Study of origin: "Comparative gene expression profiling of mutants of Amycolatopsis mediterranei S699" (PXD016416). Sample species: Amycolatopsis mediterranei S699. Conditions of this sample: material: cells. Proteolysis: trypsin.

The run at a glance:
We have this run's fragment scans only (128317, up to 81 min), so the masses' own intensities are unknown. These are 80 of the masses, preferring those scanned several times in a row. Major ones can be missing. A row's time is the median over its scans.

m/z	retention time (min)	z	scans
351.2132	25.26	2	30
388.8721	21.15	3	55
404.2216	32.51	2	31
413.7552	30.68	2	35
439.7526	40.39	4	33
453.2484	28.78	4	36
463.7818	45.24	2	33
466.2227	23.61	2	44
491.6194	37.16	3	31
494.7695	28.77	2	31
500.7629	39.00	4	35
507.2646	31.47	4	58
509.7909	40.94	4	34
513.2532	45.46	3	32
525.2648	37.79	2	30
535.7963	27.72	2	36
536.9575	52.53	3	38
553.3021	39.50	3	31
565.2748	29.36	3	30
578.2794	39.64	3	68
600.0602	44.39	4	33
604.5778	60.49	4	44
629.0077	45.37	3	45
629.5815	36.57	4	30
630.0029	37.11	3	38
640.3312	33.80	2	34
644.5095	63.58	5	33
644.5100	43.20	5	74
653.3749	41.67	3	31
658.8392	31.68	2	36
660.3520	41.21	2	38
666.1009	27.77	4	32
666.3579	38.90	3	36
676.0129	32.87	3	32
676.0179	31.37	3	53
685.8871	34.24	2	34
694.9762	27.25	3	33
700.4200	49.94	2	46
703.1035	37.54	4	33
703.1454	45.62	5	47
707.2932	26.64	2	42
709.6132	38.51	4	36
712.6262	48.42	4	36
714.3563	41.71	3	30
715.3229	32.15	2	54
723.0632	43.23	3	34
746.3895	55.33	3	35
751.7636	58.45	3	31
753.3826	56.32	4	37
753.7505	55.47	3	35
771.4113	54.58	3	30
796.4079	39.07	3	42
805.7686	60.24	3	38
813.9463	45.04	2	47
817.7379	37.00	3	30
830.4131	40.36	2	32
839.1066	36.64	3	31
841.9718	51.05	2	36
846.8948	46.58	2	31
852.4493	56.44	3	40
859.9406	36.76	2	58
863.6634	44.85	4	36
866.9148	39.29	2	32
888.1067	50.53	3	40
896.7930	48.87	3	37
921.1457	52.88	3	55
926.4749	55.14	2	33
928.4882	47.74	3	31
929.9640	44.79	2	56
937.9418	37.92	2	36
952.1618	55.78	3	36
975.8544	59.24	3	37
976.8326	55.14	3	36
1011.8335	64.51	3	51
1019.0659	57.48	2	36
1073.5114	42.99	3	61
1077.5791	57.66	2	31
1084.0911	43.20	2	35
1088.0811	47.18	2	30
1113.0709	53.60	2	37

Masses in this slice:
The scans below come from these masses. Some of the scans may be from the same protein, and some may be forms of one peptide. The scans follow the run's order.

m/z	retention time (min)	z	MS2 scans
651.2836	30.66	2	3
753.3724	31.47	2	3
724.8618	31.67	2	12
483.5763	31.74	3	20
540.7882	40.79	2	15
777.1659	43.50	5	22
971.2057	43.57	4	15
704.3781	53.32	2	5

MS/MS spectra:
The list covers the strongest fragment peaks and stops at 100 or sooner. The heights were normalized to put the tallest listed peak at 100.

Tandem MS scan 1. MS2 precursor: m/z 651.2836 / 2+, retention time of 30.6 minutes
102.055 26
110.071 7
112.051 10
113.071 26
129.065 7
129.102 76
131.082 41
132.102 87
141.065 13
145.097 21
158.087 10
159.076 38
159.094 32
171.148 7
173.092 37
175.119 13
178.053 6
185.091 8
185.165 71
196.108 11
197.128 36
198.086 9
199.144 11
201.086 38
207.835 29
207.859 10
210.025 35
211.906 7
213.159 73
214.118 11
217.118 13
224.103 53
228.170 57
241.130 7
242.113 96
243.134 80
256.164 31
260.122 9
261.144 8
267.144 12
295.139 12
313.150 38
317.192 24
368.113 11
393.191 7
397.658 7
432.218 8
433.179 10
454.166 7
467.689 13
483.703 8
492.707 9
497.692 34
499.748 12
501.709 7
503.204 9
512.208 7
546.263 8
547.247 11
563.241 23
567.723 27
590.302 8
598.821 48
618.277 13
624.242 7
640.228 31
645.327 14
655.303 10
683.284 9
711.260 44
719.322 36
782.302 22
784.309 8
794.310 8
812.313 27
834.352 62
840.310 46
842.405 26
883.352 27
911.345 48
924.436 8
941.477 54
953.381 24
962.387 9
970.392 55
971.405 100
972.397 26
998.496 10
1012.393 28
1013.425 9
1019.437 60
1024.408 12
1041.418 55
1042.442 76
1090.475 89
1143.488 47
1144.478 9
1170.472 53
Peptide: GTTASNDHGEAEI - 99%
Assignments:
| m/z | ion |
|---|---|
| 102.055 | E immonium |
| 110.071 | H immonium |
| 131.082 | a_2 |
| 132.102 | y_1 |
| 141.065 | b_2-H2O |
| 159.076 | b_2 |
| 242.113 | b_3-H2O |
| 243.134 | y_2-H2O |
| 260.122 | b_3 |
| 261.144 | y_2 |
| 313.150 | b_4-H2O |
| 454.166 | int(SNDH) |
| 512.208 | b_11-H2O^2 |
| 563.241 | y_11-H2O^2 |
| 655.303 | y_6 |
| 970.392 | b_10 |
| 971.405 | y_9 |
| 1013.425 | a_11 |
| 1041.418 | b_11 |
| 1042.442 | y_10 |
| 1143.488 | y_11 |
| 1170.472 | b_12 |

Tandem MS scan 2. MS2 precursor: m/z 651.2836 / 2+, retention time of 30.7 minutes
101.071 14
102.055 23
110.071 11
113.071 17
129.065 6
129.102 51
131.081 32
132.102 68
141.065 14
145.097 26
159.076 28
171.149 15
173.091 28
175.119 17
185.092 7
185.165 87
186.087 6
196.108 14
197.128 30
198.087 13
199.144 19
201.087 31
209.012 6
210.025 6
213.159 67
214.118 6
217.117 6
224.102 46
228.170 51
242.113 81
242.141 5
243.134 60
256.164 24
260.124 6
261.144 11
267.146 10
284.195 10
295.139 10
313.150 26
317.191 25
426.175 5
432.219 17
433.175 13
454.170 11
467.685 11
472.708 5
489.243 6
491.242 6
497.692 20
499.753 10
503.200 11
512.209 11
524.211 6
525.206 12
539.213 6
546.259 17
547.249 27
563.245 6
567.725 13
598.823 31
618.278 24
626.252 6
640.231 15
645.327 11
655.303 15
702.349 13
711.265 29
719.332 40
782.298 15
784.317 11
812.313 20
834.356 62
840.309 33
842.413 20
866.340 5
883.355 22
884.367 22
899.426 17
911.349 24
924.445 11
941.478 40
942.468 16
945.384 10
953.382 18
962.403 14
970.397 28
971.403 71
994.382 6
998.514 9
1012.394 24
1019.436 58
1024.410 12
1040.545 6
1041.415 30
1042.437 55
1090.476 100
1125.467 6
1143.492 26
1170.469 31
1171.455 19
The same precursor as scan 1 and at about the same time. Shared peaks include that scan's b_11, b_12, y_1, y_2, y_6, y_9, y_10 and y_11.
Peptide: GTTASNDHGEAEI - 99%
Assignments:
| m/z | ion |
|---|---|
| 102.055 | E immonium |
| 110.071 | H immonium |
| 131.081 | a_2 |
| 132.102 | y_1 |
| 141.065 | b_2-H2O |
| 159.076 | b_2 |
| 242.113 | b_3-H2O |
| 243.134 | y_2-H2O |
| 260.124 | b_3 |
| 261.144 | y_2 |
| 313.150 | b_4-H2O |
| 454.170 | int(SNDH) |
| 512.209 | b_11-H2O^2 |
| 563.245 | y_11-H2O^2 |
| 655.303 | y_6 |
| 784.317 | b_8 |
| 884.367 | y_8 |
| 953.382 | y_9-H2O |
| 970.397 | b_10 |
| 971.403 | y_9 |
| 1024.410 | b_11-NH3 |
| 1041.415 | b_11 |
| 1042.437 | y_10 |
| 1125.467 | y_11-H2O |
| 1143.492 | y_11 |
| 1170.469 | b_12 |

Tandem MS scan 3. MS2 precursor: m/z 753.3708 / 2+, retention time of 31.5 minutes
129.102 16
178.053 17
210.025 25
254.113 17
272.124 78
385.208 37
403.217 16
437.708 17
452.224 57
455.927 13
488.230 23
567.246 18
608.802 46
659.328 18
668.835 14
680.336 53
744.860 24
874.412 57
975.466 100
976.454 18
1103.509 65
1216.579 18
Peptide: STTLQTH(cam)LDNYR - 90%
Assignments:
| m/z | ion |
|---|---|
| 272.124 | b_3-H2O |
| 385.208 | b_4-H2O |
| 403.217 | b_4 |
| 437.708 | y_6^2 |
| 452.224 | y_3 |
| 488.230 | y_7^2 |
| 567.246 | y_4 |
| 608.802 | y_9^2 |
| 659.328 | y_10^2 |
| 680.336 | y_5 |
| 744.860 | precursor-NH3^2 |
| 874.412 | y_6 |
| 975.466 | y_7 |
| 1103.509 | y_8 |
| 1216.579 | y_9 |

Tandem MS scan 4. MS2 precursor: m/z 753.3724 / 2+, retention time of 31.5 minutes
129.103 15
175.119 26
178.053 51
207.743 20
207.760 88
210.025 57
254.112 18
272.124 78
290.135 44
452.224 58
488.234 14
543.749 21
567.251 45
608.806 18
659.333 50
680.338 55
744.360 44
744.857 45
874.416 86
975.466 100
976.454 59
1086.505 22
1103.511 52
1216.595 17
The same precursor as scan 3 and at about the same time. Recurring here: scan 3's y_5, y_6, y_7, y_7^2, y_8, y_9, y_9^2 and y_10^2.
Peptide: STTLQTH(cam)LDNYR - 90%
Assignments:
| m/z | ion |
|---|---|
| 175.119 | y_1 |
| 272.124 | b_3-H2O |
| 290.135 | b_3 |
| 452.224 | y_3 |
| 488.234 | y_7^2 |
| 543.749 | y_8-NH3^2 |
| 567.251 | y_4 |
| 608.806 | y_9^2 |
| 659.333 | y_10^2 |
| 680.338 | y_5 |
| 744.360 | precursor-H2O^2 |
| 744.857 | precursor-NH3^2 |
| 874.416 | y_6 |
| 975.466 | y_7 |
| 1086.505 | y_8-NH3 |
| 1103.511 | y_8 |
| 1216.595 | y_9 |

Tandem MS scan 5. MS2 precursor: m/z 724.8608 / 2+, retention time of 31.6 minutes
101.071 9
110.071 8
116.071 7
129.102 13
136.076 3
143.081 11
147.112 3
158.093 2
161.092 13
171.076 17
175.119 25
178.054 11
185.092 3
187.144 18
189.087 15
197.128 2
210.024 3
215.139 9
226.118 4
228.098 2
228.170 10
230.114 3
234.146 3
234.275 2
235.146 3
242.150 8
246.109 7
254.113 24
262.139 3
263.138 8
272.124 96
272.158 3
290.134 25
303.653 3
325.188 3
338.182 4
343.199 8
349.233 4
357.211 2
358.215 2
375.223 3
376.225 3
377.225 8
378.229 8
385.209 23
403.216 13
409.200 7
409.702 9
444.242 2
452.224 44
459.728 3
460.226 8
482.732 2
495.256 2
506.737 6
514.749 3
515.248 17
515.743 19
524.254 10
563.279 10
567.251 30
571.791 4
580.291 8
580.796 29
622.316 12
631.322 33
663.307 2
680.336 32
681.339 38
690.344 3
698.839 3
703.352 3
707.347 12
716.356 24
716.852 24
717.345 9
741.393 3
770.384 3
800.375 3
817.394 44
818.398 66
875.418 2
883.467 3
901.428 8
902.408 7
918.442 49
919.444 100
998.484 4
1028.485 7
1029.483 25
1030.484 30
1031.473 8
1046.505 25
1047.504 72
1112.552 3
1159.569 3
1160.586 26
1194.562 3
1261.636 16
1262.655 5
Compared with scan 3, the neutral mass is about 57.02 Da lighter. Shared peaks include scan 3's b_4, y_3, y_4 and y_5. Moved by the same mass, divided by the ion's charge: that scan's y_6 to 817.394, y_6^2 to 409.200, y_7 to 918.442, y_7^2 to 459.728, y_8 to 1046.505.
Peptide: STTLQTHLDNYR - 99%
Assignments:
| m/z | ion |
|---|---|
| 101.071 | Q immonium |
| 110.071 | H immonium |
| 136.076 | Y immonium |
| 158.093 | y_1-NH3 |
| 161.092 | a_2 |
| 171.076 | b_2-H2O |
| 175.119 | y_1 |
| 187.144 | int(TL-CO) |
| 189.087 | b_2 |
| 197.128 | int(TL-H2O) |
| 215.139 | int(TL) |
| 230.114 | int(QT) |
| 242.150 | int(LQ) |
| 262.139 | a_3 |
| 272.124 | b_3-H2O |
| 290.134 | b_3 |
| 325.188 | int(TLQ-H2O) |
| 338.182 | y_2 |
| 343.199 | int(TLQ) |
| 375.223 | a_4 |
| 385.209 | b_4-H2O |
| 403.216 | b_4 |
| 409.200 | y_6^2 |
| 444.242 | int(TTLQ) |
| 452.224 | y_3 |
| 459.728 | y_7^2 |
| 514.749 | y_8-H2O^2 |
| 567.251 | y_4 |
| 580.291 | y_9^2 |
| 663.307 | y_5-NH3 |
| 680.336 | y_5 |
| 681.339 | y_11^2 |
| 800.375 | y_6-NH3 |
| 817.394 | y_6 |
| 918.442 | y_7 |
| 1028.485 | y_8-H2O |
| 1029.483 | y_8-NH3 |
| 1030.484 | y_8-NH3 isotope |
| 1046.505 | y_8 |

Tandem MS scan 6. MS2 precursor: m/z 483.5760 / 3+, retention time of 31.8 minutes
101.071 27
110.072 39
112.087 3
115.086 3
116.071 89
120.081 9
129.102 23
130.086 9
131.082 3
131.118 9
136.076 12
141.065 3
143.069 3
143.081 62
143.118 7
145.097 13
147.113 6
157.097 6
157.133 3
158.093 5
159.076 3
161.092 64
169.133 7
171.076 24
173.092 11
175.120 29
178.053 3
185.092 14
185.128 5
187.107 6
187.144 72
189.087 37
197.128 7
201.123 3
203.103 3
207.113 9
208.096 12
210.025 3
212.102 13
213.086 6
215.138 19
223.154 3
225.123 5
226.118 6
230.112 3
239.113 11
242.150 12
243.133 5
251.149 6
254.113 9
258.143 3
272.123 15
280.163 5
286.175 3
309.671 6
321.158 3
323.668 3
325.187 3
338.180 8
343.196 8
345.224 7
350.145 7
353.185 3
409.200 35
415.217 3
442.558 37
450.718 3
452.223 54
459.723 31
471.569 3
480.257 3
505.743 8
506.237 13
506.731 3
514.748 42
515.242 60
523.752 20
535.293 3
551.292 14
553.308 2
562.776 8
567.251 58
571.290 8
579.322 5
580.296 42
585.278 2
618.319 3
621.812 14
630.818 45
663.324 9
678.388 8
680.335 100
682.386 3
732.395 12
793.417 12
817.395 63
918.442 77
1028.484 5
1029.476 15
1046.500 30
The same neutral mass as scan 5, at another charge and at about the same time. Recurring here: scan 5's y_4, y_5, y_6, y_6^2, y_7, y_7^2, y_8 and y_9^2.
Peptide: STTLQTHLDNYR - 99%
Assignments:
| m/z | ion |
|---|---|
| 101.071 | Q immonium |
| 110.072 | H immonium |
| 112.087 | R-NH3 immonium |
| 136.076 | Y immonium |
| 158.093 | y_1-NH3 |
| 161.092 | a_2 |
| 171.076 | b_2-H2O |
| 175.120 | y_1 |
| 185.092 | int(TT-H2O) |
| 187.144 | int(TL-CO) |
| 189.087 | b_2 |
| 197.128 | int(TL-H2O) |
| 203.103 | int(TT) |
| 212.102 | int(QT-H2O) |
| 215.138 | int(TL) |
| 223.154 | int(HL-CO) |
| 230.112 | int(QT) |
| 239.113 | int(TH) |
| 242.150 | int(LQ) |
| 251.149 | int(HL) |
| 272.123 | b_3-H2O |
| 321.158 | y_2-NH3 |
| 325.187 | int(TLQ-H2O) |
| 338.180 | y_2 |
| 343.196 | int(TLQ) |
| 409.200 | y_6^2 |
| 450.718 | y_7-H2O^2 |
| 452.223 | y_3 |
| 459.723 | y_7^2 |
| 480.257 | int(LQTH) |
| 514.748 | y_8-H2O^2 |
| 515.242 | y_8-NH3^2 |
| 523.752 | y_8^2 |
| 567.251 | y_4 |
| 571.290 | y_9-H2O^2 |
| 580.296 | y_9^2 |
| 621.812 | y_10-H2O^2 |
| 630.818 | y_10^2 |
| 680.335 | y_5 |
| 817.395 | y_6 |
| 918.442 | y_7 |
| 1028.484 | y_8-H2O |
| 1029.476 | y_8-NH3 |
| 1046.500 | y_8 |

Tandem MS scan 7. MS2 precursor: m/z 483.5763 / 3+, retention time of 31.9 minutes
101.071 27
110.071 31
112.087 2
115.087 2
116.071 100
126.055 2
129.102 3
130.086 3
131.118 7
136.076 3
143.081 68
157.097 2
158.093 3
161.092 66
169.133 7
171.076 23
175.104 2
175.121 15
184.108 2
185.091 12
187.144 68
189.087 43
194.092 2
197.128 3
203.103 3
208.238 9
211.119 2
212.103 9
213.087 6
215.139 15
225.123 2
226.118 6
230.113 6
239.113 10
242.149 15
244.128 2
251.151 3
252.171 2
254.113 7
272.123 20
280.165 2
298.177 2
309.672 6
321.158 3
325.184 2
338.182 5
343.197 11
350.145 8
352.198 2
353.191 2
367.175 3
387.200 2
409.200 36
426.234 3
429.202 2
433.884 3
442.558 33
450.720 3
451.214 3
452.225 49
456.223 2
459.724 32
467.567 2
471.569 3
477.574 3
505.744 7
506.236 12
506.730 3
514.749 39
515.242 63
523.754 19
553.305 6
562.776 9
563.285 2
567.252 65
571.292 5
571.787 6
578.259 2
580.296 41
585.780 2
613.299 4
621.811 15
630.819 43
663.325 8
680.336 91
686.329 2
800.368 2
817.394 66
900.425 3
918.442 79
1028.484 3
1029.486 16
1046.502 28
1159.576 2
The same neutral mass as scan 5, at another charge and at about the same time. The peaks in common include scan 5's y_4, y_5, y_6, y_6^2, y_7, y_7^2, y_8 and y_9^2.
Peptide: STTLQTHLDNYR - 99%
Assignments:
| m/z | ion |
|---|---|
| 101.071 | Q immonium |
| 110.071 | H immonium |
| 112.087 | R-NH3 immonium |
| 136.076 | Y immonium |
| 158.093 | y_1-NH3 |
| 161.092 | a_2 |
| 171.076 | b_2-H2O |
| 175.121 | y_1 |
| 185.091 | int(TT-H2O) |
| 187.144 | int(TL-CO) |
| 189.087 | b_2 |
| 197.128 | int(TL-H2O) |
| 203.103 | int(TT) |
| 211.119 | int(TH-CO) |
| 212.103 | int(QT-H2O) |
| 215.139 | int(TL) |
| 230.113 | int(QT) |
| 239.113 | int(TH) |
| 242.149 | int(LQ) |
| 251.151 | int(HL) |
| 272.123 | b_3-H2O |
| 321.158 | y_2-NH3 |
| 325.184 | int(TLQ-H2O) |
| 338.182 | y_2 |
| 343.197 | int(TLQ) |
| 352.198 | int(THL) |
| 367.175 | int(QTH) |
| 387.200 | y_9^3 |
| 409.200 | y_6^2 |
| 450.720 | y_7-H2O^2 |
| 451.214 | y_7-NH3^2 |
| 452.225 | y_3 |
| 459.724 | y_7^2 |
| 477.574 | precursor-H2O^3 |
| 514.749 | y_8-H2O^2 |
| 515.242 | y_8-NH3^2 |
| 523.754 | y_8^2 |
| 567.252 | y_4 |
| 571.292 | y_9-H2O^2 |
| 571.787 | y_9-NH3^2 |
| 580.296 | y_9^2 |
| 621.811 | y_10-H2O^2 |
| 630.819 | y_10^2 |
| 680.336 | y_5 |
| 800.368 | y_6-NH3 |
| 817.394 | y_6 |
| 900.425 | y_7-H2O |
| 918.442 | y_7 |
| 1028.484 | y_8-H2O |
| 1046.502 | y_8 |
| 1159.576 | y_9 |

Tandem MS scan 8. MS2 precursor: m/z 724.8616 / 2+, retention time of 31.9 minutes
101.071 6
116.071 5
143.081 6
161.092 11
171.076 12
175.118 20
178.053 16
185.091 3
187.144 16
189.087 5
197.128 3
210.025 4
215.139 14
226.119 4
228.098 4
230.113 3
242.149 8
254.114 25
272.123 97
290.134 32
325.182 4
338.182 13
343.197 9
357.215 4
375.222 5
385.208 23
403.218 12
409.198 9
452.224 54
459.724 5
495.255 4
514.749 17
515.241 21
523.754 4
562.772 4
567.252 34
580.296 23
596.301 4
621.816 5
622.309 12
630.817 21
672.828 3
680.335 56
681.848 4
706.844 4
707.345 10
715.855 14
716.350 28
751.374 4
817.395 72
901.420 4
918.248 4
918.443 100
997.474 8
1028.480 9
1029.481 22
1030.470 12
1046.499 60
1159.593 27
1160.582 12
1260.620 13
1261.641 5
The same neutral mass as scan 7, in a different charge state and at about the same time. Recurring here: that scan's y_6^2, y_7, y_7^2, y_8, y_8^2, y_9, y_9^2 and y_10^2.
Peptide: STTLQTHLDNYR - 99%
Assignments:
| m/z | ion |
|---|---|
| 101.071 | Q immonium |
| 161.092 | a_2 |
| 171.076 | b_2-H2O |
| 175.118 | y_1 |
| 187.144 | int(TL-CO) |
| 189.087 | b_2 |
| 197.128 | int(TL-H2O) |
| 215.139 | int(TL) |
| 230.113 | int(QT) |
| 242.149 | int(LQ) |
| 272.123 | b_3-H2O |
| 290.134 | b_3 |
| 338.182 | y_2 |
| 343.197 | int(TLQ) |
| 375.222 | a_4 |
| 385.208 | b_4-H2O |
| 403.218 | b_4 |
| 409.198 | y_6^2 |
| 452.224 | y_3 |
| 459.724 | y_7^2 |
| 514.749 | y_8-H2O^2 |
| 515.241 | y_8-NH3^2 |
| 523.754 | y_8^2 |
| 567.252 | y_4 |
| 580.296 | y_9^2 |
| 621.816 | y_10-H2O^2 |
| 622.309 | y_10-NH3^2 |
| 630.817 | y_10^2 |
| 672.828 | y_11-NH3^2 |
| 680.335 | y_5 |
| 715.855 | precursor-H2O^2 |
| 716.350 | precursor-NH3^2 |
| 751.374 | b_7-H2O |
| 817.395 | y_6 |
| 901.420 | y_7-NH3 |
| 918.443 | y_7 |
| 1028.480 | y_8-H2O |
| 1029.481 | y_8-NH3 |
| 1046.499 | y_8 |
| 1159.593 | y_9 |
| 1260.620 | y_10 |

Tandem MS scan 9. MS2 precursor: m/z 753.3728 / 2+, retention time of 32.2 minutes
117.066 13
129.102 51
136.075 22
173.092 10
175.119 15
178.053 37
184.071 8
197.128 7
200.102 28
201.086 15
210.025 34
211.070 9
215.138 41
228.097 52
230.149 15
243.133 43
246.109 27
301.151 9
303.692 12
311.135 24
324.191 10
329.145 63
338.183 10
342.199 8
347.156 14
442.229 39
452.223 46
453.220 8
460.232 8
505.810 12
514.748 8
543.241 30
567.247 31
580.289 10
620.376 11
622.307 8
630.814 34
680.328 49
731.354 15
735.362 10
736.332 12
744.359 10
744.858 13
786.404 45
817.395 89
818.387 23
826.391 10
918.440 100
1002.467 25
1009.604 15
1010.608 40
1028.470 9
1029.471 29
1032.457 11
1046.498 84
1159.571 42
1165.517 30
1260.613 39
The same precursor as scan 4. A modification may sit on another residue here, which would move the fragments between the two sites. The peaks in common include that scan's y_1, y_3, y_4 and y_5.
Peptide: (cam)-STTLQTHLDNYR - 75%
Assignments:
| m/z | ion |
|---|---|
| 117.066 | a_1 |
| 136.075 | Y immonium |
| 175.119 | y_1 |
| 197.128 | int(TL-H2O) |
| 215.138 | int(TL) |
| 228.097 | b_2-H2O |
| 246.109 | b_2 |
| 329.145 | b_3-H2O |
| 338.183 | y_2 |
| 347.156 | b_3 |
| 442.229 | b_4-H2O |
| 452.223 | y_3 |
| 460.232 | b_4 |
| 514.748 | y_8-H2O^2 |
| 567.247 | y_4 |
| 580.289 | y_9^2 |
| 622.307 | y_10-NH3^2 |
| 630.814 | y_10^2 |
| 680.328 | y_5 |
| 744.359 | precursor-H2O^2 |
| 744.858 | precursor-NH3^2 |
| 817.395 | y_6 |
| 826.391 | b_7 |
| 918.440 | y_7 |
| 1028.470 | y_8-H2O |
| 1029.471 | y_8-NH3 |
| 1046.498 | y_8 |
| 1159.571 | y_9 |
| 1260.613 | y_10 |

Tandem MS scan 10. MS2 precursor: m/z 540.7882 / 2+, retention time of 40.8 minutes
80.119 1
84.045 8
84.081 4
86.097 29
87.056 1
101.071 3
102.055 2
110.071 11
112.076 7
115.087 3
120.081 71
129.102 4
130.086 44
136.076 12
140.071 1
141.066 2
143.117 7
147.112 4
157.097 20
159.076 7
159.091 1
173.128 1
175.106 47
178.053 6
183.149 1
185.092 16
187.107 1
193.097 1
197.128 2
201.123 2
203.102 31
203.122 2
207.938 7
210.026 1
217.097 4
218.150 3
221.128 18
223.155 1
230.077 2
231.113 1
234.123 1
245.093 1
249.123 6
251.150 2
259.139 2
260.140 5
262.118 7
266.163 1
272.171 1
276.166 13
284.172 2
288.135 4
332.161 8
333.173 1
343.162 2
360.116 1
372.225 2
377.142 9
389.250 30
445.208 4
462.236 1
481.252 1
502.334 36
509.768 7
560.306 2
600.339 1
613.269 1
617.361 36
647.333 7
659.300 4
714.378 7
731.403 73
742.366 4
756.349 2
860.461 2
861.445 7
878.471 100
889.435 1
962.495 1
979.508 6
Peptide: TTFNDILTR - 99%
Assignments:
| m/z | ion |
|---|---|
| 86.097 | L/I immonium |
| 87.056 | N immonium |
| 120.081 | F immonium |
| 175.106 | a_2 |
| 185.092 | b_2-H2O |
| 203.102 | b_2 |
| 221.128 | int(TF-CO) |
| 230.077 | int(ND) |
| 231.113 | int(TF-H2O) |
| 234.123 | int(FN-CO) |
| 249.123 | int(TF) |
| 259.139 | y_2-NH3 |
| 262.118 | int(FN) |
| 276.166 | y_2 |
| 332.161 | b_3-H2O |
| 343.162 | int(NDI) |
| 372.225 | y_3-NH3 |
| 377.142 | int(FND) |
| 389.250 | y_3 |
| 502.334 | y_4 |
| 600.339 | y_5-NH3 |
| 617.361 | y_5 |
| 714.378 | y_6-NH3 |
| 731.403 | y_6 |
| 860.461 | y_7-H2O |
| 861.445 | y_7-NH3 |
| 878.471 | y_7 |
| 889.435 | b_8-NH3 |
| 962.495 | y_8-NH3 |

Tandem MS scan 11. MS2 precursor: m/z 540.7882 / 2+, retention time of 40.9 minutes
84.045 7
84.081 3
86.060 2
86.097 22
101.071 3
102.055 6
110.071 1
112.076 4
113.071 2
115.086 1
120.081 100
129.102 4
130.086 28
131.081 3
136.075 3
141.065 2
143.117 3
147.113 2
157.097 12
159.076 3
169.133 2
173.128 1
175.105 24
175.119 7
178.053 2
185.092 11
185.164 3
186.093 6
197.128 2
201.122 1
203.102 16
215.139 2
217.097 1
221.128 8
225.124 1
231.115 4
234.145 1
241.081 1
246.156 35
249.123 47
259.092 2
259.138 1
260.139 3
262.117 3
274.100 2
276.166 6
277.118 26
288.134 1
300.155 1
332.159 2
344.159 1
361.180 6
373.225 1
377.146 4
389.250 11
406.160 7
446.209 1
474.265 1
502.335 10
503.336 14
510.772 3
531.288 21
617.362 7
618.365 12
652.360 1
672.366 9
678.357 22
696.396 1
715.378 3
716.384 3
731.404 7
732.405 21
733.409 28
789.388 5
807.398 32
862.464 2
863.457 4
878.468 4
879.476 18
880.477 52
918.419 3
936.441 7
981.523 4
The same precursor as scan 10 and at about the same time. The peaks in common include that scan's b_2, y_2, y_3, y_4, y_5, y_6 and y_7.
Peptide: TTFNDILTR - 99%
Assignments:
| m/z | ion |
|---|---|
| 86.097 | L/I immonium |
| 120.081 | F immonium |
| 175.105 | a_2 |
| 175.119 | y_1 |
| 185.092 | b_2-H2O |
| 203.102 | b_2 |
| 259.138 | y_2-NH3 |
| 276.166 | y_2 |
| 332.159 | b_3-H2O |
| 377.146 | int(FND) |
| 389.250 | y_3 |
| 502.335 | y_4 |
| 617.362 | y_5 |
| 731.404 | y_6 |
| 878.468 | y_7 |

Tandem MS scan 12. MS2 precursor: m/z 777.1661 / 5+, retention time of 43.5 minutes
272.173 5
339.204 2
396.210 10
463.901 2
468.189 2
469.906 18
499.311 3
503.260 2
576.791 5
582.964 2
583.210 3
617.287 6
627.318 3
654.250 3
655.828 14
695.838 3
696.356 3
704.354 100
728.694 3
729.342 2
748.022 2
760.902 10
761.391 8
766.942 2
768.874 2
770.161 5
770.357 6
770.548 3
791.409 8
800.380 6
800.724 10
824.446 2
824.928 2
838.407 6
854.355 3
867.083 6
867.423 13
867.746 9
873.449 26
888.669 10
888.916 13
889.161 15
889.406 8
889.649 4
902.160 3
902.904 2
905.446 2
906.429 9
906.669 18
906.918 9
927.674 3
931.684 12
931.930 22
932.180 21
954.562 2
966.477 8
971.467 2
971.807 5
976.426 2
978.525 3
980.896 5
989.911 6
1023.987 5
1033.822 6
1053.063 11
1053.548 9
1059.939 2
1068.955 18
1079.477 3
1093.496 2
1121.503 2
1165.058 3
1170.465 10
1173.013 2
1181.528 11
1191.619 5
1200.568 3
Peptide: GTTASNDHGEAEISLASGHDGEPQLPGTFVDYEARPR - 99%
Assignments:
| m/z | ion |
|---|---|
| 272.173 | y_2 |
| 339.204 | int(PQL) |
| 396.210 | y_6^2 |
| 469.906 | y_12^3 |
| 499.311 | y_4 |
| 503.260 | y_8^2 |
| 576.791 | y_9^2 |
| 627.318 | y_10^2 |
| 655.828 | y_11^2 |
| 695.838 | y_12-NH3^2 |
| 704.354 | y_12^2 |
| 728.694 | y_19^3 |
| 760.902 | y_13^2 |
| 791.409 | y_6 |
| 800.380 | y_22^3 |
| 824.928 | y_14^2 |
| 867.083 | y_24^3 |
| 867.423 | y_24^3 isotope |
| 873.449 | y_15^2 |
| 889.406 | y_7-NH3 |
| 906.429 | y_7 |
| 966.477 | y_17^2 |
| 971.467 | y_27^3 |
| 971.807 | y_27^3 isotope |
| 1023.987 | y_18^2 |
| 1059.939 | b_22-H2O^2 |
| 1068.955 | b_22^2 |
| 1170.465 | b_12 |
| 1173.013 | b_24-NH3^2 |
| 1181.528 | b_24^2 |

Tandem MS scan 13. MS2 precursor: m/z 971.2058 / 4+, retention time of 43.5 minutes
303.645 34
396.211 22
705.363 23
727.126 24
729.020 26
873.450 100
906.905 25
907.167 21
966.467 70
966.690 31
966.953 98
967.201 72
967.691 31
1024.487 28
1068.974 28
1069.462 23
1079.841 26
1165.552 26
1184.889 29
The same neutral mass as scan 12, in a different charge state and at about the same time. The peaks in common include that scan's b_22^2, y_6^2, y_15^2 and y_17^2.
Peptide: GTTASNDHGEAEISLASGHDGEPQLPGTFVDYEARPR - 60%
Assignments:
| m/z | ion |
|---|---|
| 396.211 | y_6^2 |
| 873.450 | y_15^2 |
| 966.467 | y_17^2 |
| 966.690 | precursor-H2O^4 |
| 966.953 | precursor-NH3^4 |
| 967.201 | precursor-NH3^4 isotope |
| 1068.974 | b_22^2 |

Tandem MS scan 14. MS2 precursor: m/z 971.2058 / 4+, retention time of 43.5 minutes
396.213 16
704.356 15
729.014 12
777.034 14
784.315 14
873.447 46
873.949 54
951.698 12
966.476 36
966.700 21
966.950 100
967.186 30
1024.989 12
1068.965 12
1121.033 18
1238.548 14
Same neutral mass as scan 12, at another charge and at about the same time. The peaks in common include that scan's b_22^2, y_6^2, y_12^2, y_15^2 and y_17^2.
Peptide: GTTASNDHGEAEISLASGHDGEPQLPGTFVDYEARPR - 60%
Assignments:
| m/z | ion |
|---|---|
| 396.213 | y_6^2 |
| 704.356 | y_12^2 |
| 784.315 | b_8 |
| 873.447 | y_15^2 |
| 873.949 | y_15^2 isotope |
| 966.476 | y_17^2 |
| 966.700 | precursor-H2O^4 |
| 966.950 | precursor-NH3^4 |
| 1068.965 | b_22^2 |
| 1121.033 | y_20^2 |

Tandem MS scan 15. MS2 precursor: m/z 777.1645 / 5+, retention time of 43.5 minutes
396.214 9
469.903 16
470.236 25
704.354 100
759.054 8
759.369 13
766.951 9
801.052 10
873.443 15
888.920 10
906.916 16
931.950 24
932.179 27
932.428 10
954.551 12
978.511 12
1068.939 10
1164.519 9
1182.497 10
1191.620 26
Same precursor as scan 12 and at about the same time. Shared peaks include scan 12's b_22^2, y_6^2, y_12^2, y_12^3 and y_15^2.
Peptide: GTTASNDHGEAEISLASGHDGEPQLPGTFVDYEARPR - 60%
Assignments:
| m/z | ion |
|---|---|
| 396.214 | y_6^2 |
| 469.903 | y_12^3 |
| 470.236 | y_12^3 isotope |
| 704.354 | y_12^2 |
| 873.443 | y_15^2 |
| 1068.939 | b_22^2 |

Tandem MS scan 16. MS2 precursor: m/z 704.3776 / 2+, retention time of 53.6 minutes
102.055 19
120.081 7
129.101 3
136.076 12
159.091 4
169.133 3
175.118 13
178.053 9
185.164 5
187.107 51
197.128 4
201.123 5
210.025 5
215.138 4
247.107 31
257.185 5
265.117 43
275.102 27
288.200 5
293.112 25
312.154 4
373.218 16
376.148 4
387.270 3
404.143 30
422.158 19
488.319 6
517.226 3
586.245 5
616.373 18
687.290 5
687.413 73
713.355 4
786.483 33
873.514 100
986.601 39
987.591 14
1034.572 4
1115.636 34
Peptide: EYELSVAQTVLR - 99%
Assignments:
| m/z | ion |
|---|---|
| 102.055 | a_1 |
| 136.076 | Y immonium |
| 175.118 | y_1 |
| 187.107 | int(SV) |
| 201.123 | int(LS) |
| 265.117 | a_2 |
| 275.102 | b_2-H2O |
| 288.200 | y_2 |
| 293.112 | b_2 |
| 387.270 | y_3 |
| 404.143 | b_3-H2O |
| 422.158 | b_3 |
| 488.319 | y_4 |
| 517.226 | b_4-H2O |
| 616.373 | y_5 |
| 687.413 | y_6 |
| 786.483 | y_7 |
| 873.514 | y_8 |
| 986.601 | y_9 |
| 1115.636 | y_10 |

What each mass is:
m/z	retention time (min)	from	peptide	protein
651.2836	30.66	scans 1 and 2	GTTASNDHGEAEI	CRP/FNR family transcriptional regulator (A0A9R0U704)
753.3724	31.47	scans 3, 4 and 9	STTLQTH(cam)LDNYR	CRP/FNR family transcriptional regulator (A0A9R0U704)
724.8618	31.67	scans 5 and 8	STTLQTHLDNYR	CRP/FNR family transcriptional regulator (A0A9R0U704)
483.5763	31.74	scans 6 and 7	STTLQTHLDNYR	CRP/FNR family transcriptional regulator (A0A9R0U704)
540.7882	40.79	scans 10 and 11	TTFNDILTR	CRP/FNR family transcriptional regulator (A0A9R0U704)
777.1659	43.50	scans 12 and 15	GTTASNDHGEAEISLASGHDGEPQLPGTFVDYEARPR	CRP/FNR family transcriptional regulator (A0A9R0U704)
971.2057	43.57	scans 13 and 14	GTTASNDHGEAEISLASGHDGEPQLPGTFVDYEARPR (uncertain)	CRP/FNR family transcriptional regulator (A0A9R0U704), if the peptide is right
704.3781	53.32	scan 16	EYELSVAQTVLR	CRP/FNR family transcriptional regulator (A0A9R0U704)

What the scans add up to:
- Scans 1, 2, 3, 4, 5, 6, 7, 8, 10, 11, 12 and 16: 5 peptides of CRP/FNR family transcriptional regulator (RAM_07715, A0A9R0U704). These scans cover residues 212-232 and 235-283 of its 489 residues. Scans 9, 13, 14 and 15 may belong here too.